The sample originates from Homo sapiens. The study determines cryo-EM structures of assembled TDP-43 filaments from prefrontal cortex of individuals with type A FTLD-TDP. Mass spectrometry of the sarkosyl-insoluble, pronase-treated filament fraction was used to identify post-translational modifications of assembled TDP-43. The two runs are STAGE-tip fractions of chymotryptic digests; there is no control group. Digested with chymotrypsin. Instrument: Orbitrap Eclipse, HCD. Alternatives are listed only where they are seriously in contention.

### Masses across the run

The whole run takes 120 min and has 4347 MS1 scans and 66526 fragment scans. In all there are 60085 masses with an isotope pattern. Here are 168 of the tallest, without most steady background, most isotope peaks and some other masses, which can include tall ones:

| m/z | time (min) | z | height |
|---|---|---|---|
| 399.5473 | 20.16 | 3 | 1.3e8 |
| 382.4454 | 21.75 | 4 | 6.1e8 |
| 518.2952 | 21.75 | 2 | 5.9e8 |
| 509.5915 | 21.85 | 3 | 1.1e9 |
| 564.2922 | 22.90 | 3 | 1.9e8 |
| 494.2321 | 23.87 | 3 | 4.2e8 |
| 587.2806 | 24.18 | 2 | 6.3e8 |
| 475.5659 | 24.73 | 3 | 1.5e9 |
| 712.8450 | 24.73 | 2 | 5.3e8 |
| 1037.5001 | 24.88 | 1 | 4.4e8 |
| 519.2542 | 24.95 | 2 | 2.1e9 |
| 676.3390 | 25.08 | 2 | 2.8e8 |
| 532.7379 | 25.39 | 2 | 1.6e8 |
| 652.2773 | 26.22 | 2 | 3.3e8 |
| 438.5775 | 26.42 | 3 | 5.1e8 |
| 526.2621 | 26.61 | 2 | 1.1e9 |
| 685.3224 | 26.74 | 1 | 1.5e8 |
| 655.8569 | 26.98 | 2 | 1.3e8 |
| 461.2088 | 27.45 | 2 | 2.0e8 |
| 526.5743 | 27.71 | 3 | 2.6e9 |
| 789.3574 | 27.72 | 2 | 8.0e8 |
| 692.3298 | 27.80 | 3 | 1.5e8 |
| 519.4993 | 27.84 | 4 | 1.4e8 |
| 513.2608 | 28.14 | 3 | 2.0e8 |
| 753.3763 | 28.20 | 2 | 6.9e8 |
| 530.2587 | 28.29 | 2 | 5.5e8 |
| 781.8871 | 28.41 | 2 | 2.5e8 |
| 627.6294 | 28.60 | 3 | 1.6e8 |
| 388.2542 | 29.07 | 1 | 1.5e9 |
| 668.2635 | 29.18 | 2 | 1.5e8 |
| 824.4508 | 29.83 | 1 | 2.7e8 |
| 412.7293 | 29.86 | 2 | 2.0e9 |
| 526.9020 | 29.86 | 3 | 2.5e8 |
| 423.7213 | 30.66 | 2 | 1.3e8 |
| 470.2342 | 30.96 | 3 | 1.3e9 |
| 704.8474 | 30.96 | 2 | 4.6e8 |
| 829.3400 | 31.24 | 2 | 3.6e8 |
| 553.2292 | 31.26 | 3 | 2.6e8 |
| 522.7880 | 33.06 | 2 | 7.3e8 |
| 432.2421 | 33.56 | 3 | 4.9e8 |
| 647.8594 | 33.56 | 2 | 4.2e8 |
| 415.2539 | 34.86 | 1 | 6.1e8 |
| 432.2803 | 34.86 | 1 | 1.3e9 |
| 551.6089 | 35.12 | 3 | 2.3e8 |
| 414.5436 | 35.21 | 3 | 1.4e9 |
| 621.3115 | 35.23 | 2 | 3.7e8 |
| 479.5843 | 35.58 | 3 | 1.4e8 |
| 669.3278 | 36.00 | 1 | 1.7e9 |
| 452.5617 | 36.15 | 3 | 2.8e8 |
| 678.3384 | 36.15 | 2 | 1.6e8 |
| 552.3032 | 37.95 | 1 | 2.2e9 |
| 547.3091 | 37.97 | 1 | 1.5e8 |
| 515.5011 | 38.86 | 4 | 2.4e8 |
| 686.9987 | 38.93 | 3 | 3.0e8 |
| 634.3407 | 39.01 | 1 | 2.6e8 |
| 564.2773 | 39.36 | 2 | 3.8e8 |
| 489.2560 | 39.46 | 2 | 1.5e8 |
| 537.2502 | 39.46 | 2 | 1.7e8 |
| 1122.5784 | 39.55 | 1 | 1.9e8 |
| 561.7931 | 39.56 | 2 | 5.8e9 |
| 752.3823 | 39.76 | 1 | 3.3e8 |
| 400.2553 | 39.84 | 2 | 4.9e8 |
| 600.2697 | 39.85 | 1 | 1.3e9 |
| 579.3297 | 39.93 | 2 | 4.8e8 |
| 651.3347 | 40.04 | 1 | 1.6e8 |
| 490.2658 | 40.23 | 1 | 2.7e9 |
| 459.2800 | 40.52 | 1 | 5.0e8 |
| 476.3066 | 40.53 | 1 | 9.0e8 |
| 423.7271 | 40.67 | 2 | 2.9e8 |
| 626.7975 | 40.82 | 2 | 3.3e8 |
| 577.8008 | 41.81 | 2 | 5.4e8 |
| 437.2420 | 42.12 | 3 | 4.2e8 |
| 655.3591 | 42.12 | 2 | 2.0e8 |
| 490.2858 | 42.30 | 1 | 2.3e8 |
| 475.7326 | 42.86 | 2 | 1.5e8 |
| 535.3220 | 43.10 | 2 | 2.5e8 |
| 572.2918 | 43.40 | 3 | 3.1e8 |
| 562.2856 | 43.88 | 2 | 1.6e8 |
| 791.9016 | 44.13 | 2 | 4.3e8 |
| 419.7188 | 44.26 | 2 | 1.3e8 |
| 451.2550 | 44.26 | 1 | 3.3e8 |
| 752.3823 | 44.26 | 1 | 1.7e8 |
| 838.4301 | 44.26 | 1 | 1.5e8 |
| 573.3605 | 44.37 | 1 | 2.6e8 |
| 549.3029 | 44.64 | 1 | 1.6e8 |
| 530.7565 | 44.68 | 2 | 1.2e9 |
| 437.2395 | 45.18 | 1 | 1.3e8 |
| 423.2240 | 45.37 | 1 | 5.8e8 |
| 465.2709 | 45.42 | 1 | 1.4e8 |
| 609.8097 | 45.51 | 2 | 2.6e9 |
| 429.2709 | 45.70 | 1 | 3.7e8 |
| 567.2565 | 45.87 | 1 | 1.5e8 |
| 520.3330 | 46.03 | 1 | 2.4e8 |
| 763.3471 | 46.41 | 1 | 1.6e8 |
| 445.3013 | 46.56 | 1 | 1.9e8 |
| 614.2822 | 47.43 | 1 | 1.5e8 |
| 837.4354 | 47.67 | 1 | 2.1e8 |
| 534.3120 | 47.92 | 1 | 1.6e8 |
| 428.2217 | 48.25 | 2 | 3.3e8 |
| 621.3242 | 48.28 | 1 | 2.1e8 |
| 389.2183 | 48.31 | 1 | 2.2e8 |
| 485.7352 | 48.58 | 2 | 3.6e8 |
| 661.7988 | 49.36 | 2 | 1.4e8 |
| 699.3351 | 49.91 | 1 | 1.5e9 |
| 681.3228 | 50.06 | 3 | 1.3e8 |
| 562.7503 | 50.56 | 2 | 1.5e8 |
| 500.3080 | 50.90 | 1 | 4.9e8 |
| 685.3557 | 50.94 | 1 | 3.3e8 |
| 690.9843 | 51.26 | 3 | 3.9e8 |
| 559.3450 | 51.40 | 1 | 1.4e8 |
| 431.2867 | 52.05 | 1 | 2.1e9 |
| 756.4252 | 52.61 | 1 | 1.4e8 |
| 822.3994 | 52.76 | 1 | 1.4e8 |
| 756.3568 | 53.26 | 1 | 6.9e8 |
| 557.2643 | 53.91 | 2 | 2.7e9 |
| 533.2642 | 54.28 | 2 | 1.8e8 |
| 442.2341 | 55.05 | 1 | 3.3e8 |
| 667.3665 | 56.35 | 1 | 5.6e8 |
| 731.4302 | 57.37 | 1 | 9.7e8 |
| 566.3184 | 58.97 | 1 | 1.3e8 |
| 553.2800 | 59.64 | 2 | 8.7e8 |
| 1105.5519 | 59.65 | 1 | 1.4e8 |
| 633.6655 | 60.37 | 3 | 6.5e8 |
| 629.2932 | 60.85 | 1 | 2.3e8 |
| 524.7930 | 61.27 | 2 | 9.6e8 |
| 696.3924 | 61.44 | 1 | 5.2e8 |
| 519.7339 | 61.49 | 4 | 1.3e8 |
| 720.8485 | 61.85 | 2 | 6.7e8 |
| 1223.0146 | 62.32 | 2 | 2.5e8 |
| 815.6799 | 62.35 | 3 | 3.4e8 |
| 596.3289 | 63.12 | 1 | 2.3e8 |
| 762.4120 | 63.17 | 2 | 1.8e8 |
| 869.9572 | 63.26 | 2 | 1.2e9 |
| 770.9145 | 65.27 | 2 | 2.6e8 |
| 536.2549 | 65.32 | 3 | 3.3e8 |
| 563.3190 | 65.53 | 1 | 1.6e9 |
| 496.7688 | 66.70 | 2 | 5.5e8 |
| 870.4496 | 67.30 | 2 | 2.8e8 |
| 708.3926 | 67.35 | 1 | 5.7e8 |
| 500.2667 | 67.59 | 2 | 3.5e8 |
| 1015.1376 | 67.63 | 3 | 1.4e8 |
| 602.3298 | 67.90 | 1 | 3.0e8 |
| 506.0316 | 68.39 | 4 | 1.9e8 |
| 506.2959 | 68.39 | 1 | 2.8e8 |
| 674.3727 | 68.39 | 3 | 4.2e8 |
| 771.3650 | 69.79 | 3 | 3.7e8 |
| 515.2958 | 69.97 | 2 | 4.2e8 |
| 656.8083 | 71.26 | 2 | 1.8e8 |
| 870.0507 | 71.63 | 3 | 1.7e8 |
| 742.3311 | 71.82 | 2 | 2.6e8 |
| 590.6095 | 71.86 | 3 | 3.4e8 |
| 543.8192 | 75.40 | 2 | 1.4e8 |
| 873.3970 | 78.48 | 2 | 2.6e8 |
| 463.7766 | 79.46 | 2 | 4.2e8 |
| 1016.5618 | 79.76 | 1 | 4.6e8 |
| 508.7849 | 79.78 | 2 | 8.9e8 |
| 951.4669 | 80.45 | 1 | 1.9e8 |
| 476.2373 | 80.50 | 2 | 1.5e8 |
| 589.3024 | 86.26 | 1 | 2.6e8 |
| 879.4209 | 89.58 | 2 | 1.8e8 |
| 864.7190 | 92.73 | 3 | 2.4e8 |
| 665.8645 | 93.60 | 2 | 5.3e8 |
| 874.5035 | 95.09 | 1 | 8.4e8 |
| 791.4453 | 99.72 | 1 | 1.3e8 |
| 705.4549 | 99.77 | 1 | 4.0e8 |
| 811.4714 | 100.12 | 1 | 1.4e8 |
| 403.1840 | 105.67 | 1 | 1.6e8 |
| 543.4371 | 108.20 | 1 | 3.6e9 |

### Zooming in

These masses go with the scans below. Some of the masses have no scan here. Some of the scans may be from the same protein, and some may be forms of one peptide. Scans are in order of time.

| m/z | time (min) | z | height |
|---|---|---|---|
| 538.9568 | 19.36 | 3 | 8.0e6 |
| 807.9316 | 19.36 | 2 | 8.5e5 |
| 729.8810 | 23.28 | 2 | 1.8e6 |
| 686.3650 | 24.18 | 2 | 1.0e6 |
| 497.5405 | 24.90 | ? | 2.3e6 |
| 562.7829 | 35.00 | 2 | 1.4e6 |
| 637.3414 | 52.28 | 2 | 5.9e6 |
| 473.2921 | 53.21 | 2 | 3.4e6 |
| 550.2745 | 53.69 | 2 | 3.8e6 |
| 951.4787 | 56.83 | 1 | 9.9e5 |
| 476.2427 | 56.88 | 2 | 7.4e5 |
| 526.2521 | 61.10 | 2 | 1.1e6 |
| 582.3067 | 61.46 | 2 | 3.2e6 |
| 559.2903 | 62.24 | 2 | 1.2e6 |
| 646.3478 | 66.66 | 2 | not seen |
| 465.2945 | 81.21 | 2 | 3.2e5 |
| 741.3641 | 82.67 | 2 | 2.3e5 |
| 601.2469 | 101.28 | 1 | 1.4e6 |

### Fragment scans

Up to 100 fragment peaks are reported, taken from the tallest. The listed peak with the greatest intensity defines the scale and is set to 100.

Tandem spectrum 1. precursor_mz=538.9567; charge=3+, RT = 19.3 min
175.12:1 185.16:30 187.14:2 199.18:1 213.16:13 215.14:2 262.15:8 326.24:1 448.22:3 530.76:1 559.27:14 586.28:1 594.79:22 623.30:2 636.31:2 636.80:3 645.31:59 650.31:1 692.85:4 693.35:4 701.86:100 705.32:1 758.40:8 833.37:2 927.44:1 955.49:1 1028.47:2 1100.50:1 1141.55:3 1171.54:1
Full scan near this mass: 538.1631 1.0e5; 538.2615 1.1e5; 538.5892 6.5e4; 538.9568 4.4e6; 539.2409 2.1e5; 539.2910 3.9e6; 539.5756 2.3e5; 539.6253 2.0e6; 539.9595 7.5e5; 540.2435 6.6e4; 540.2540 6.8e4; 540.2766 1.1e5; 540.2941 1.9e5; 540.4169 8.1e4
Candidate: VIITAGARQQEGESR - almost certain, 99%
Identified fragments: 175.12 -> y1, 185.16 -> a2, 187.14 -> IT-CO internal, 213.16 -> b2, 215.14 -> IT internal, 262.15 -> y2, 326.24 -> b3, 448.22 -> y4, 530.76 -> y9^2, 559.27 -> y10^2, 586.28 -> y11-NH3^2, 594.79 -> y11^2, 636.31 -> y12-H2O^2, 636.80 -> y12-NH3^2, 645.31 -> y12^2, 692.85 -> y13-H2O^2, 693.35 -> y13-NH3^2, 701.86 -> y13^2, 705.32 -> y6, 758.40 -> y14^2, 833.37 -> y7, 1100.50 -> y10-NH3, 1171.54 -> y11-NH3

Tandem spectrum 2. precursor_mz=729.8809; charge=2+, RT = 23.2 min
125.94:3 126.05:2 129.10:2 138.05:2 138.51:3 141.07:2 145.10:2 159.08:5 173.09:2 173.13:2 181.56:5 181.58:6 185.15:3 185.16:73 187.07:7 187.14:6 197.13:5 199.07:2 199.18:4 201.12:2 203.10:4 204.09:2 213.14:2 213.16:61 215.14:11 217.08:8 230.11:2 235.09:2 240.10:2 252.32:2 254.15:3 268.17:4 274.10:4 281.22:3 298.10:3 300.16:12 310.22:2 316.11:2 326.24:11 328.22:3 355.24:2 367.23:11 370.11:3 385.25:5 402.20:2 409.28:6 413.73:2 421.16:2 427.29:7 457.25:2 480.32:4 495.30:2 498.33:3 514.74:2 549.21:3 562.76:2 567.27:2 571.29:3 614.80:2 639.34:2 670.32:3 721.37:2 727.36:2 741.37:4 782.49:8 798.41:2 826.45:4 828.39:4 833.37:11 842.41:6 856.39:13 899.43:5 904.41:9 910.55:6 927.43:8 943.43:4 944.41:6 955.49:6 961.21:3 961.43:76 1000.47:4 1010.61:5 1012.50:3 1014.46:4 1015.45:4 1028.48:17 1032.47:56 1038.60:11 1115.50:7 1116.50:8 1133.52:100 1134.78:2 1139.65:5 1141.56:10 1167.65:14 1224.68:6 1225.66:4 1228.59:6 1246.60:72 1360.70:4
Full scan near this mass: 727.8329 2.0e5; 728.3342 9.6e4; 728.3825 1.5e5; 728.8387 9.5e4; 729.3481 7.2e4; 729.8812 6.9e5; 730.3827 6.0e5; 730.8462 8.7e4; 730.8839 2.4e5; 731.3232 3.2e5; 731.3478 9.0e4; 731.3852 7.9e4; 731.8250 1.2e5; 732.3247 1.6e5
Relative to scan 1, the neutral mass is about 156.10 Da lighter. The peaks in common include that scan's b2 and b3. Shifted by that mass: scan 1's y6 to 549.21 (y5 here).
Candidate: VIITAGARQQEGES - almost certain, 99%
Identified fragments: 145.10 -> TA-CO internal, 159.08 -> EG-CO internal, 173.09 -> TA internal, 185.16 -> a2, 187.07 -> EG internal, 187.14 -> IT-CO internal, 197.13 -> IT-H2O internal, 213.16 -> b2, 215.14 -> IT internal, 217.08 -> y2-H2O, 230.11 -> TAG internal, 235.09 -> y2, 274.10 -> y3-H2O, 298.10 -> EGE-H2O internal, 316.11 -> EGE internal, 326.24 -> b3, 328.22 -> IIT internal, 409.28 -> b4-H2O, 421.16 -> y4, 427.29 -> b4, 480.32 -> b5-H2O, 498.33 -> b5, 549.21 -> y5, 614.80 -> y12-H2O^2, 721.37 -> prec-NH3^2, 782.49 -> b8, 833.37 -> y7, 904.41 -> y8, 910.55 -> b9, 943.43 -> y9-H2O, 944.41 -> y9-NH3, 961.43 -> y9, 1010.61 -> a10, 1014.46 -> y10-H2O, 1015.45 -> y10-H2O isotope, 1032.47 -> y10, 1038.60 -> b10, 1115.50 -> y11-H2O, 1116.50 -> y11-NH3, 1133.52 -> y11, 1139.65 -> a11, 1167.65 -> b11, 1224.68 -> b12, 1228.59 -> y12-H2O, 1246.60 -> y12

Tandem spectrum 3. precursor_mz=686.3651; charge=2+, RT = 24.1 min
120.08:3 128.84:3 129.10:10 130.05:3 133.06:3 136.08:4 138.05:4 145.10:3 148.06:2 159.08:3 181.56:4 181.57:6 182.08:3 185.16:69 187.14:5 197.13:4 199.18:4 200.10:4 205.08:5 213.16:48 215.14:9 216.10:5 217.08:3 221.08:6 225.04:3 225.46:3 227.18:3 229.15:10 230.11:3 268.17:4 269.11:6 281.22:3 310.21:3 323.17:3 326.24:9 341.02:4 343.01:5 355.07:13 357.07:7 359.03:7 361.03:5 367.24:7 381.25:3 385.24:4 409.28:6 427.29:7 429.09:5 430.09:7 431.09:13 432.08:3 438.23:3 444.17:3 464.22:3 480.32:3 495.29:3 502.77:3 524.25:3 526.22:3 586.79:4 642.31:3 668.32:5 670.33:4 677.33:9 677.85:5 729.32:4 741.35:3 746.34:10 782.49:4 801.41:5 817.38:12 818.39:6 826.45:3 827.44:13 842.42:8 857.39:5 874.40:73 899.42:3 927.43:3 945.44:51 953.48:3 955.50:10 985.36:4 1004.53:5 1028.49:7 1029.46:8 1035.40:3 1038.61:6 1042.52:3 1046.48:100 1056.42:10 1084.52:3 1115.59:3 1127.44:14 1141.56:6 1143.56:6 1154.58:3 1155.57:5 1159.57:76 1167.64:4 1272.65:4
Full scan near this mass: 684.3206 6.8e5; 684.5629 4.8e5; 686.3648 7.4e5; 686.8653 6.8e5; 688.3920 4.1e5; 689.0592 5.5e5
Compared with scan 2, the neutral mass is about 87.03 Da lighter. The peaks in common include scan 2's b2, b3, b4, b8, b10 and b11. Moved by the same mass: scan 2's y2 to 148.06 (y1 here), y7 to 746.34 (y6 here), y8 to 817.38 (y7 here), y9 to 874.40 (y8 here), y10 to 945.44 (y9 here).
Candidate: VIITAGARQQEGE - almost certain, 99%
Identified fragments: 130.05 -> y1-H2O, 148.06 -> y1, 185.16 -> a2, 187.14 -> IT-CO internal, 197.13 -> IT-H2O internal, 199.18 -> II-CO internal, 200.10 -> AGA internal, 205.08 -> y2, 213.16 -> b2, 215.14 -> IT internal, 227.18 -> II internal, 230.11 -> TAG internal, 326.24 -> b3, 409.28 -> b4-H2O, 427.29 -> b4, 444.17 -> y4-H2O, 464.22 -> y9-H2O^2, 480.32 -> b5-H2O, 677.85 -> prec-NH3^2, 729.32 -> y6-NH3, 746.34 -> y6, 782.49 -> b8, 817.38 -> y7, 874.40 -> y8, 927.43 -> y9-H2O, 945.44 -> y9, 1029.46 -> y10-NH3, 1038.61 -> b10, 1046.48 -> y10, 1141.56 -> y11-H2O, 1159.57 -> y11, 1167.64 -> b11, 1272.65 -> y12

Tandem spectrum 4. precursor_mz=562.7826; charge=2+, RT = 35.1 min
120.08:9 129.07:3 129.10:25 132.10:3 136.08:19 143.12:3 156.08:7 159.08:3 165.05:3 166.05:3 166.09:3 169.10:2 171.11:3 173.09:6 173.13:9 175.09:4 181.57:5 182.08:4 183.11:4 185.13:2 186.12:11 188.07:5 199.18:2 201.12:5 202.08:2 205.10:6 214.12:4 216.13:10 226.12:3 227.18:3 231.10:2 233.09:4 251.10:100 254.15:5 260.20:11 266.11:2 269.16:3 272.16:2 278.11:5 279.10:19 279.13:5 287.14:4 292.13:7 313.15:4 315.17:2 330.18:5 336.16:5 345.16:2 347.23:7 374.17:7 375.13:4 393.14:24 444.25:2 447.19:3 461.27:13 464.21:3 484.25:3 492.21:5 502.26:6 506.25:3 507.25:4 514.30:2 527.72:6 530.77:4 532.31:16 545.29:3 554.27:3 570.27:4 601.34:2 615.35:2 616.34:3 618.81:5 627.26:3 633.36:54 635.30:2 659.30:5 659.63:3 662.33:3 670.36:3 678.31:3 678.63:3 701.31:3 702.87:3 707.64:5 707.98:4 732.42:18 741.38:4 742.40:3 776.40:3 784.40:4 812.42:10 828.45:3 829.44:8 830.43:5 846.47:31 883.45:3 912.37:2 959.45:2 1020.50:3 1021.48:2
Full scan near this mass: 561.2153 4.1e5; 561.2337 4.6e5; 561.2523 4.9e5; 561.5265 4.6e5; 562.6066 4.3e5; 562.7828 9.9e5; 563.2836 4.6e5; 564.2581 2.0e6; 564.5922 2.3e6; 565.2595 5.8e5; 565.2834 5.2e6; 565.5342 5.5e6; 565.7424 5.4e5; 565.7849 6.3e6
Candidate: DYNVTANSKL - almost certain, 99%
Identified fragments: 132.10 -> y1, 136.08 -> imm Y, 173.09 -> TA internal, 173.13 -> VT-CO internal, 183.11 -> VT-H2O internal, 186.12 -> NV-CO internal, 201.12 -> VT internal, 202.08 -> NS internal, 214.12 -> NV internal, 216.13 -> SK internal, 251.10 -> a2, 254.15 -> VTA-H2O internal, 260.20 -> y2, 272.16 -> VTA internal, 278.11 -> YN internal, 279.10 -> b2, 287.14 -> TAN internal, 315.17 -> NVT internal, 330.18 -> NSK internal, 347.23 -> y3, 374.17 -> TANS internal, 375.13 -> b3-H2O, 393.14 -> b3, 444.25 -> y4-NH3, 461.27 -> y4, 464.21 -> a4, 492.21 -> b4, 514.30 -> y5-H2O, 532.31 -> y5, 554.27 -> prec-NH3^2, 615.35 -> y6-H2O, 633.36 -> y6, 732.42 -> y7, 828.45 -> y8-H2O, 829.44 -> y8-NH3, 846.47 -> y8

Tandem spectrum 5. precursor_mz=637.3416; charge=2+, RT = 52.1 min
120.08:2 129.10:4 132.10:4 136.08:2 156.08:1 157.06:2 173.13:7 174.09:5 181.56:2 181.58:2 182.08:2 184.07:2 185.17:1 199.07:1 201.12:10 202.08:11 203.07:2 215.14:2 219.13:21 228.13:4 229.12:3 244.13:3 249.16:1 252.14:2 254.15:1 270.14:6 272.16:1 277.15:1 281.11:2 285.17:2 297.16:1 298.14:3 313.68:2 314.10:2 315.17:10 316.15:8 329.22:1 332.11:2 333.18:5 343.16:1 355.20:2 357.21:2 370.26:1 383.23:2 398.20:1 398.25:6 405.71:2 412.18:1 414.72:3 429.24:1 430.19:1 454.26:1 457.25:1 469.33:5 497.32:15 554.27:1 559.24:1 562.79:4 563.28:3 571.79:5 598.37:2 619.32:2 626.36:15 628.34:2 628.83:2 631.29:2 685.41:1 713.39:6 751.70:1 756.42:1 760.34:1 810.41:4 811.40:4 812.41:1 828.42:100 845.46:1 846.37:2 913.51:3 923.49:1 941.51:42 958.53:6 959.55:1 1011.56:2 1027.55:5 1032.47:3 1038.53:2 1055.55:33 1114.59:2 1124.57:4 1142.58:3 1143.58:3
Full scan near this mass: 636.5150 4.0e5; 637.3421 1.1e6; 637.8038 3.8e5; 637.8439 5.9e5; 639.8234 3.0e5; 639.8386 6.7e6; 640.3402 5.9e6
Candidate: RQLVESDINSL - almost certain, 99%
Identified fragments: 132.10 -> y1, 174.09 -> NS-CO internal, 184.07 -> NS-H2O internal, 201.12 -> y2-H2O, 202.08 -> NS internal, 203.07 -> SD internal, 219.13 -> y2, 228.13 -> IN internal, 229.12 -> VE internal, 285.17 -> b2, 313.68 -> b5^2, 314.10 -> ESD-H2O internal, 315.17 -> y3-H2O, 316.15 -> y3-NH3, 332.11 -> ESD internal, 333.18 -> y3, 343.16 -> DIN internal, 370.26 -> a3, 398.25 -> b3, 405.71 -> b7-H2O^2, 414.72 -> b7^2, 429.24 -> y4-NH3, 430.19 -> SDIN internal, 469.33 -> a4, 497.32 -> b4, 562.79 -> b10-H2O^2, 563.28 -> b10-NH3^2, 571.79 -> b10^2, 598.37 -> a5, 626.36 -> b5, 628.34 -> prec-H2O^2, 628.83 -> prec-NH3^2, 631.29 -> y6-NH3, 713.39 -> b6, 760.34 -> y7-NH3, 810.41 -> b7-H2O, 811.40 -> b7-NH3, 828.42 -> b7, 913.51 -> a8, 923.49 -> b8-H2O, 941.51 -> b8, 1038.53 -> b9-NH3, 1055.55 -> b9, 1114.59 -> a10, 1124.57 -> b10-H2O, 1142.58 -> b10, 1143.58 -> b10 isotope

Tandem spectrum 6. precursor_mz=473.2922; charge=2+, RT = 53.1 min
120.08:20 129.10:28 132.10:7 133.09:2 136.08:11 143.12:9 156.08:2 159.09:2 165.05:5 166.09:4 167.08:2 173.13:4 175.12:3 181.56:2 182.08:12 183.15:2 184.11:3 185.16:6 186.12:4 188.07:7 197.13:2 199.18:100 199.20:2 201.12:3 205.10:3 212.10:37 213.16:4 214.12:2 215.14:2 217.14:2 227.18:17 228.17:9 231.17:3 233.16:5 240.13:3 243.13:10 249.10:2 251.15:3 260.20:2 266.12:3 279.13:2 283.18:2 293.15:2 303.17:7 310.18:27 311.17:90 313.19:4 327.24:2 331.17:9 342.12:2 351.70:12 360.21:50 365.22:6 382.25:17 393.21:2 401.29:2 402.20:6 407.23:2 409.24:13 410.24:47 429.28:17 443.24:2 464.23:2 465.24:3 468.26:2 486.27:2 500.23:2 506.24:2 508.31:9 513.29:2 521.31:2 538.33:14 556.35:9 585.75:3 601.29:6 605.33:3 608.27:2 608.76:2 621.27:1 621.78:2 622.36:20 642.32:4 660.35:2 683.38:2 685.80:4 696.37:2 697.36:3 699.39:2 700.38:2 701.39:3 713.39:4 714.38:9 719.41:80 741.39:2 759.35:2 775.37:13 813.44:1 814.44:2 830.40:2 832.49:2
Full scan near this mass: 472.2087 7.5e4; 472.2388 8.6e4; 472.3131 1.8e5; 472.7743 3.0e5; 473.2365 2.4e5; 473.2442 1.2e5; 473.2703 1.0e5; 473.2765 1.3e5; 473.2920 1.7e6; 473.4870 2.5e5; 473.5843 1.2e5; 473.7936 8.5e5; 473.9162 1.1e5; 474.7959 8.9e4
Candidate: IIPNVVKY - almost certain, 99%
Identified fragments: 136.08 -> imm Y, 182.08 -> y1, 184.11 -> PN-CO internal, 186.12 -> NV-CO internal, 199.18 -> a2, 212.10 -> PN internal, 214.12 -> NV internal, 227.18 -> b2, 228.17 -> VK internal, 293.15 -> y2-NH3, 303.17 -> y5-NH3^2, 310.18 -> y2, 311.17 -> PNV internal, 313.19 -> NVV internal, 327.24 -> VVK internal, 351.70 -> y6-NH3^2, 360.21 -> y6^2, 409.24 -> y3, 410.24 -> PNVV internal, 508.31 -> y4, 538.33 -> PNVVK internal, 605.33 -> y5-NH3, 622.36 -> y5, 719.41 -> y6, 832.49 -> y7

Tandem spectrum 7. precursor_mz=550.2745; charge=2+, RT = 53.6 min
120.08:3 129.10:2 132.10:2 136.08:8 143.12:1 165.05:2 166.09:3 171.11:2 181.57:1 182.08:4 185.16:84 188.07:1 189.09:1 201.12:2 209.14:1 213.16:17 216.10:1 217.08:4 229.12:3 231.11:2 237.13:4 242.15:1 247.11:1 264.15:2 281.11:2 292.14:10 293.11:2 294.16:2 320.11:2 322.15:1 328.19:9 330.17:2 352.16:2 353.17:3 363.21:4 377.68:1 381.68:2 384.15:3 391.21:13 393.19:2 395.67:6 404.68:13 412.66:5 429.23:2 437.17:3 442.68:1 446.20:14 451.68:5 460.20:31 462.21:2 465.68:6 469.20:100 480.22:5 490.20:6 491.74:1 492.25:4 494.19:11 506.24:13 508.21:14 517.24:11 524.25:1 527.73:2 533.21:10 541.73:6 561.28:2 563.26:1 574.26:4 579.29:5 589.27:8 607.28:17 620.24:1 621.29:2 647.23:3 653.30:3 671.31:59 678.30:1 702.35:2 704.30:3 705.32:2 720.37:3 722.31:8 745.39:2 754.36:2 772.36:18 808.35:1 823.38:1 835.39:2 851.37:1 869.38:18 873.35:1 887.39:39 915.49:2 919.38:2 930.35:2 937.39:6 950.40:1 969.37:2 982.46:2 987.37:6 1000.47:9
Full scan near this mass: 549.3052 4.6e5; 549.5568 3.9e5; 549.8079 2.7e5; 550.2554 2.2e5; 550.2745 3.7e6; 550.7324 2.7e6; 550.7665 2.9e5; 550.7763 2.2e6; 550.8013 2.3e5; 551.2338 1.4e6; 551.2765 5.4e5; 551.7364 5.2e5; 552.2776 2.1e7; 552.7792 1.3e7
Candidate: LIDSPGHVDF - highly likely, 85%
Identified fragments: 120.08 -> imm F, 166.09 -> y1, 281.11 -> y2, 429.23 -> b4, 517.24 -> y4, 574.26 -> y5, 653.30 -> y6-H2O, 671.31 -> y6, 702.35 -> b7-H2O, 720.37 -> b7

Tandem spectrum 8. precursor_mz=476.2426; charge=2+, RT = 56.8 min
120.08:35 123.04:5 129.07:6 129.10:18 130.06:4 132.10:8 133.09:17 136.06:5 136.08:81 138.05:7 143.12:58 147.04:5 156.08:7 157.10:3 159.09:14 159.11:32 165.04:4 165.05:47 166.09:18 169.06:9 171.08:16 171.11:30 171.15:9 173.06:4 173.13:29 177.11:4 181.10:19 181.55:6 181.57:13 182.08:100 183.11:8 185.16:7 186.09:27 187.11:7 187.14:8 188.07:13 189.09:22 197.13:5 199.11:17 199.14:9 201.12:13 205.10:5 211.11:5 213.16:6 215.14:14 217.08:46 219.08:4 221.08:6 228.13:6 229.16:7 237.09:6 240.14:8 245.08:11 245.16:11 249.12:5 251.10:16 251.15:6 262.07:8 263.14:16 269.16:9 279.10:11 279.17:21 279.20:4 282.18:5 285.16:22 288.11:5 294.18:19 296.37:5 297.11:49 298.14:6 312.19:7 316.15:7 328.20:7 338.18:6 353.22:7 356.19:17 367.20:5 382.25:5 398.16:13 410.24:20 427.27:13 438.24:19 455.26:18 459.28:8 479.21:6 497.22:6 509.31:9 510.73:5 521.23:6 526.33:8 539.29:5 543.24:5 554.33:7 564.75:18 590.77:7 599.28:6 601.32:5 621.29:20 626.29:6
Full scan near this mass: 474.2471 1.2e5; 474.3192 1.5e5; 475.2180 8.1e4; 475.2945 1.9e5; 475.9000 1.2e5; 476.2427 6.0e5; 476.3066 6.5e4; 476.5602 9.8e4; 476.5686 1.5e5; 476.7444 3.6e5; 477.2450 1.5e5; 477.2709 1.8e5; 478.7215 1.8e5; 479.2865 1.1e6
Candidate: GLGQVVTDY - almost certain, 99%
Identified fragments: 136.08 -> imm Y, 143.12 -> a2, 171.11 -> b2, 182.08 -> y1, 228.13 -> b3, 279.10 -> y2-H2O, 285.16 -> GQV internal, 297.11 -> y2, 298.14 -> VTD-H2O internal, 316.15 -> VTD internal, 328.20 -> a4, 338.18 -> b4-H2O, 356.19 -> b4, 398.16 -> y3, 427.27 -> a5, 438.24 -> b5-NH3, 455.26 -> b5, 479.21 -> y4-H2O, 497.22 -> y4, 526.33 -> a6, 554.33 -> b6

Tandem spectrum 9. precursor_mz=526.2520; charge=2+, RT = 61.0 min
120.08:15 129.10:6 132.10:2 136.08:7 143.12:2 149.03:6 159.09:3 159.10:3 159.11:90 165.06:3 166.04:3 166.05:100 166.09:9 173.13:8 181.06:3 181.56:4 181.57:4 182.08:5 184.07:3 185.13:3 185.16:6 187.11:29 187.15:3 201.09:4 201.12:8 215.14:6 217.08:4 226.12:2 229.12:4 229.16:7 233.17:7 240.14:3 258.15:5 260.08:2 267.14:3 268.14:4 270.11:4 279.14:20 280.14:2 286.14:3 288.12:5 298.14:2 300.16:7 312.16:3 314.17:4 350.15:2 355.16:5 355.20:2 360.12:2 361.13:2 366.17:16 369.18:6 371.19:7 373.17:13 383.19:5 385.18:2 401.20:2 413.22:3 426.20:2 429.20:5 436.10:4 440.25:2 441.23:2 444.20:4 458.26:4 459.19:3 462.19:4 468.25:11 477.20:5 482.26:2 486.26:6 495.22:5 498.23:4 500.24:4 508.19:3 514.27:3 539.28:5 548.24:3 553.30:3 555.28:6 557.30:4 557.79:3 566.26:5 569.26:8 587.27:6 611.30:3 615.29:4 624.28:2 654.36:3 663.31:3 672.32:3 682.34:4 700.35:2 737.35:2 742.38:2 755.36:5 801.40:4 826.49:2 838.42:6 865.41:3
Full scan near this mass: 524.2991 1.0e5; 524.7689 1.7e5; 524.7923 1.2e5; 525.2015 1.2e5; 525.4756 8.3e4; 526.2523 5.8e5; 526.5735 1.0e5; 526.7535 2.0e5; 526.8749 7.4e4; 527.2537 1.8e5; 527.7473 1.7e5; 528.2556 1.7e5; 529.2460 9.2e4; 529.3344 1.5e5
Candidate: SVADLAESIM(ox) - almost certain, 99%
Identified fragments: 159.11 -> a2, 166.05 -> y1, 173.13 -> SI-CO internal, 185.13 -> LA internal, 187.11 -> b2, 201.09 -> AE internal, 201.12 -> SI internal, 215.14 -> y2-CH4SO, 217.08 -> ES internal, 229.12 -> DL internal, 240.14 -> b3-H2O, 258.15 -> b3, 270.11 -> AES-H2O internal, 279.14 -> y2, 286.14 -> VAD internal, 288.12 -> AES internal, 300.16 -> ADL internal, 314.17 -> LAE internal, 355.16 -> b4-H2O, 366.17 -> y3, 371.19 -> ADLA internal, 373.17 -> b4, 429.20 -> DLAE internal, 458.26 -> a5, 468.25 -> b5-H2O, 477.20 -> y4-H2O, 486.26 -> b5, 495.22 -> y4, 539.28 -> b6-H2O, 548.24 -> y5-H2O, 557.30 -> b6, 566.26 -> y5, 755.36 -> b8-H2O, 801.40 -> y8-CH4SO, 865.41 -> y8

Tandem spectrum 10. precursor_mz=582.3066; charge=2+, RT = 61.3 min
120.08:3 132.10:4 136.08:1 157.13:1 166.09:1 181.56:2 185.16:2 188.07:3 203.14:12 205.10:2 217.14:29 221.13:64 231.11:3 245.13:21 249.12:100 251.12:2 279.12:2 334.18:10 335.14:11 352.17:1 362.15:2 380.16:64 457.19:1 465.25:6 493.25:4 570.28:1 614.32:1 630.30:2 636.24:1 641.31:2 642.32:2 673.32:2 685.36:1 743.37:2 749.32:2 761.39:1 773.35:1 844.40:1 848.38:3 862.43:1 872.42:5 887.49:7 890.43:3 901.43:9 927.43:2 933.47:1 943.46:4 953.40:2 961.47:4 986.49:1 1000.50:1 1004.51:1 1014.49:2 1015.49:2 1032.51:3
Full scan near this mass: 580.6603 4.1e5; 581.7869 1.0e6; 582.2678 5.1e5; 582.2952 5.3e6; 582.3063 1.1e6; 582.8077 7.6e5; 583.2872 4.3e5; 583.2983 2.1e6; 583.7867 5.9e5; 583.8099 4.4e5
Candidate: EFSQRLEAAL - highly likely, 95%
Identified fragments: 120.08 -> imm F, 132.10 -> y1, 203.14 -> y2, 249.12 -> a2, 630.30 -> b5-H2O, 743.37 -> b6-H2O, 761.39 -> b6, 862.43 -> a7, 872.42 -> b7-H2O, 887.49 -> y8, 890.43 -> b7, 933.47 -> a8, 943.46 -> b8-H2O, 961.47 -> b8, 1004.51 -> a9, 1014.49 -> b9-H2O, 1015.49 -> b9-H2O isotope, 1032.51 -> b9

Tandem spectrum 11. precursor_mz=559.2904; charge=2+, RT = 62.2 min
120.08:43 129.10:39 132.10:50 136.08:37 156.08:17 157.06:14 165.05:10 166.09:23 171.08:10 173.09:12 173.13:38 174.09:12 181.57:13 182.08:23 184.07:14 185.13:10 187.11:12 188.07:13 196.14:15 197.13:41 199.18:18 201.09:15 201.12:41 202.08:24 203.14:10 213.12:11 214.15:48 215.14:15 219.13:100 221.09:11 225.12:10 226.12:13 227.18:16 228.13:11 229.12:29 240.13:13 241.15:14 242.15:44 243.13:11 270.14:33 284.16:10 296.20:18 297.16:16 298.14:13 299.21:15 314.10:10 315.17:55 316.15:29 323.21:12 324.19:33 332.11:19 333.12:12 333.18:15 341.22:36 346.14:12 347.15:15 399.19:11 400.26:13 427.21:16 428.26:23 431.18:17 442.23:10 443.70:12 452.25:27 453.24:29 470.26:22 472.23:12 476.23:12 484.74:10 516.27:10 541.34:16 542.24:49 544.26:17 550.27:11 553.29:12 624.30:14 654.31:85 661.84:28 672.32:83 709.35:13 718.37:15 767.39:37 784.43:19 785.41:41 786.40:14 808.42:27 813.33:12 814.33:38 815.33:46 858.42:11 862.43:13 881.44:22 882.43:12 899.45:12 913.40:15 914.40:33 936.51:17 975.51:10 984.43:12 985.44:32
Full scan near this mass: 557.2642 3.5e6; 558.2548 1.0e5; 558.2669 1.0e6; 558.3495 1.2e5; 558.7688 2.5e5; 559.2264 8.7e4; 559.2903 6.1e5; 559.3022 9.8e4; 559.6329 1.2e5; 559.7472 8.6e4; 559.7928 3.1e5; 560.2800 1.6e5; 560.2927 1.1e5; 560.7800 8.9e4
Compared with scan 5, this peptide measures about 156.10 Da lighter. Recurring here: scan 5's y1, y2 and y3. Shifted by that mass: scan 5's b3 to 242.15 (b2 here), b4 to 341.22 (b3 here), b5 to 470.26 (b4 here), b7 to 672.32 (b6 here), b8 to 785.41 (b7 here).
Candidate: QLVESDINSL - almost certain, 99%
Identified fragments: 132.10 -> y1, 201.12 -> y2-H2O, 214.15 -> a2, 219.13 -> y2, 225.12 -> b2-NH3, 242.15 -> b2, 314.10 -> ESD-H2O internal, 315.17 -> y3-H2O, 316.15 -> y3-NH3, 323.21 -> b3-H2O, 324.19 -> b3-NH3, 332.11 -> ESD internal, 333.18 -> y3, 341.22 -> b3, 428.26 -> y4-H2O, 431.18 -> VESD internal, 452.25 -> b4-H2O, 453.24 -> b4-NH3, 470.26 -> b4, 544.26 -> y5-NH3, 654.31 -> b6-H2O, 672.32 -> b6, 767.39 -> b7-H2O, 785.41 -> b7, 858.42 -> y8-H2O, 881.44 -> b8-H2O, 882.43 -> b8-NH3, 899.45 -> b8

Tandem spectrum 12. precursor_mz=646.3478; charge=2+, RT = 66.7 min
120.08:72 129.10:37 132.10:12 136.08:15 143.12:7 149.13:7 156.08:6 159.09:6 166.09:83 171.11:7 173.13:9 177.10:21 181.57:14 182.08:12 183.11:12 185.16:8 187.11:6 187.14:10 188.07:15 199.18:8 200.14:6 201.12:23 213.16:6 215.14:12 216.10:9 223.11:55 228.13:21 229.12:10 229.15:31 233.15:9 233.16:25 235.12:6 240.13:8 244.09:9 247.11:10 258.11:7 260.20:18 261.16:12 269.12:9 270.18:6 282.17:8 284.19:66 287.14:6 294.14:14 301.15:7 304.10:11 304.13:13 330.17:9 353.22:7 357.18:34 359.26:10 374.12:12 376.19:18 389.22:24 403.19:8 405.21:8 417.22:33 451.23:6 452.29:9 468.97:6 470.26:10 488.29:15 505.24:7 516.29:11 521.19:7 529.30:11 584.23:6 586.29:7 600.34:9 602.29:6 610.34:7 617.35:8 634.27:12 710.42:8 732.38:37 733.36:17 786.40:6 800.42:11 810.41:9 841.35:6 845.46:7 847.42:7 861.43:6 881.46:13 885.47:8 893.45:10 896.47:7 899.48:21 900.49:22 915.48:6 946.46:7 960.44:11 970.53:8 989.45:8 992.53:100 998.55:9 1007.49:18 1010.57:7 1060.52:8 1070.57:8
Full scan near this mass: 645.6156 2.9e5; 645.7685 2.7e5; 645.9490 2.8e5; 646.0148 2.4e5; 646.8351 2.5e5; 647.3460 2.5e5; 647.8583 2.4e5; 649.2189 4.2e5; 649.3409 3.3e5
Candidate: LNEIKDSVVAGF - almost certain, 99%
Identified fragments: 120.08 -> imm F, 166.09 -> y1, 200.14 -> a2, 223.11 -> y2, 228.13 -> b2, 270.18 -> VVA internal, 294.14 -> y3, 357.18 -> b3, 470.26 -> b4, 800.42 -> b7, 881.46 -> b8-H2O, 899.48 -> b8, 900.49 -> b8 isotope, 998.55 -> b9

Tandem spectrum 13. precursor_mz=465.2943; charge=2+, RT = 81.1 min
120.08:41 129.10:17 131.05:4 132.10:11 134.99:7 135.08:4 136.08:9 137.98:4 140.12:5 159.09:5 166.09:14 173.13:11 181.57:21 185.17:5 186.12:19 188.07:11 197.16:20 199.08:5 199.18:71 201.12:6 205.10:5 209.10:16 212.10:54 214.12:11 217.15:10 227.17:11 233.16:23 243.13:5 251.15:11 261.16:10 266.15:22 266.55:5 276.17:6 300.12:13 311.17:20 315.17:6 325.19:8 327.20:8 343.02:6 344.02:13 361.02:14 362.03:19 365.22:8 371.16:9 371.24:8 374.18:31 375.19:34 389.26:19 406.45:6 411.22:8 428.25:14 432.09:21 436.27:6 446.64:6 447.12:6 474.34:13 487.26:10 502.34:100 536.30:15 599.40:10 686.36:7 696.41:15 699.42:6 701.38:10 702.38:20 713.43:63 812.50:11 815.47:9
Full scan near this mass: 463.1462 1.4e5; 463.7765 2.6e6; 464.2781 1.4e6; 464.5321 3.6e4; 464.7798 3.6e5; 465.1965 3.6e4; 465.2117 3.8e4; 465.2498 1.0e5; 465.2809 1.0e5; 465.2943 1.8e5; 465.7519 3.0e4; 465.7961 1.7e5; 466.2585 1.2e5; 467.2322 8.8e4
Candidate: KFIIPNVV - almost certain, 99%
Identified fragments: 120.08 -> imm F, 217.15 -> y2, 276.17 -> b2, 311.17 -> PNV internal, 371.24 -> b3-H2O, 389.26 -> b3, 411.22 -> y4-NH3, 428.25 -> y4, 474.34 -> a4, 502.34 -> b4, 599.40 -> b5, 696.41 -> b6-NH3, 713.43 -> b6, 812.50 -> b7

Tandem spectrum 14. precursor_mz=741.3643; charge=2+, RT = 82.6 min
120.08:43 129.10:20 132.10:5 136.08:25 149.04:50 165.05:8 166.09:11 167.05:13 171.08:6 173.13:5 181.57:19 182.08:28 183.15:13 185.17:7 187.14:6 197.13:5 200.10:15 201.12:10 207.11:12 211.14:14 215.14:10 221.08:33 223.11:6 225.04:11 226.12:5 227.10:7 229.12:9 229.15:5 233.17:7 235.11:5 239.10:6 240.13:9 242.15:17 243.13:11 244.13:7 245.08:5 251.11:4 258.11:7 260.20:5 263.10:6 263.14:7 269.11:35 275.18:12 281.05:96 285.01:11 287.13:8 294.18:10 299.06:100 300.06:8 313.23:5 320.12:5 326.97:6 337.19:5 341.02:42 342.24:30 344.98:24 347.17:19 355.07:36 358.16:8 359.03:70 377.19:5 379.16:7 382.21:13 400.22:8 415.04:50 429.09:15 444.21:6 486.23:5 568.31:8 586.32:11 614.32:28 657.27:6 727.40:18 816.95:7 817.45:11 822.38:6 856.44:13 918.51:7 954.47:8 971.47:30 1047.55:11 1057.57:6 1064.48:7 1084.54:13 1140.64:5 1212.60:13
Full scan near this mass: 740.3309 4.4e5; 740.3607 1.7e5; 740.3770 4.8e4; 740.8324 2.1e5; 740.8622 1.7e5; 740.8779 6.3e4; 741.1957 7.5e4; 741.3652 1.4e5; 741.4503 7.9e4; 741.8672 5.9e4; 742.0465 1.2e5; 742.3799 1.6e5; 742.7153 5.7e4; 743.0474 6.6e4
Candidate: KDAEGILEDLQSY at M+1 - almost certain, 99%
Identified fragments: 136.08 -> imm Y, 182.08 -> y1, 226.12 -> b2-H2O, 227.10 -> b2-NH3, 244.13 -> b2, 251.11 -> y2-H2O, 269.11 -> y2, 379.16 -> y3-H2O, 444.21 -> b4, 486.23 -> b9^2, 586.32 -> a6, 614.32 -> b6, 727.40 -> b7, 856.44 -> b8, 971.47 -> b9, 1212.60 -> b11

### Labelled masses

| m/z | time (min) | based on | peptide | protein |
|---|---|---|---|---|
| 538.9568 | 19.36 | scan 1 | VIITAGARQQEGESR | LDHA |
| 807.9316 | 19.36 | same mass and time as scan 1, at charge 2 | VIITAGARQQEGESR | LDHA |
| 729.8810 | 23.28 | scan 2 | VIITAGARQQEGES | LDHA |
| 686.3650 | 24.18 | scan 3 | VIITAGARQQEGE | LDHA |
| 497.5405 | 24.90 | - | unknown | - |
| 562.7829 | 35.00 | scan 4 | DYNVTANSKL | LDHA |
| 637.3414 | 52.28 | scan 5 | RQLVESDINSL | KRT33B (or a close relative) |
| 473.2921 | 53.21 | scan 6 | IIPNVVKY | LDHA |
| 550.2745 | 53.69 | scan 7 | LIDSPGHVDF | EEF2 (or a close relative) |
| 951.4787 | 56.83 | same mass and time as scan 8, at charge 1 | GLGQVVTDY | SDHD |
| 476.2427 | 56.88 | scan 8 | GLGQVVTDY | SDHD |
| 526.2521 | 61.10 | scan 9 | SVADLAESIM(ox) | LDHA |
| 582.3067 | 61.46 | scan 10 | EFSQRLEAAL | CYRIB |
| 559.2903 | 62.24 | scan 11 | QLVESDINSL | KRT33B (or a close relative) |
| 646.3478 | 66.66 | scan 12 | LNEIKDSVVAGF | EEF2 |
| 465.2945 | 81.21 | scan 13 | KFIIPNVV | LDHA |
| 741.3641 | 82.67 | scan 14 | KDAEGILEDLQSY at M+1 | CYRIB |
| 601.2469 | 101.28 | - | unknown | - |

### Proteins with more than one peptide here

- Scans 1, 2, 3, 4, 6, 9 and 13: 7 peptides of L-lactate dehydrogenase A chain (LDHA, P00338). These scans cover residues 82-106, 118-127 and 255-264 of its 332 residues.
- Scans 5 and 11: 2 peptides of Keratin, type I cuticular Ha3-II (KRT33B, Q14525). These scans cover residues 152-162 of its 404 residues.
- Scans 7 and 12: 2 peptides of Elongation factor 2 (EEF2, P13639). These scans cover residues 102-111 and 672-683 of its 858 residues. 1 of the peptides could also come from a close relative.
- Scans 10 and 14: 2 peptides of CYFIP-related Rac1 interactor B (CYRIB, Q9NUQ9). These scans cover residues 44-56 and 95-104 of its 324 residues.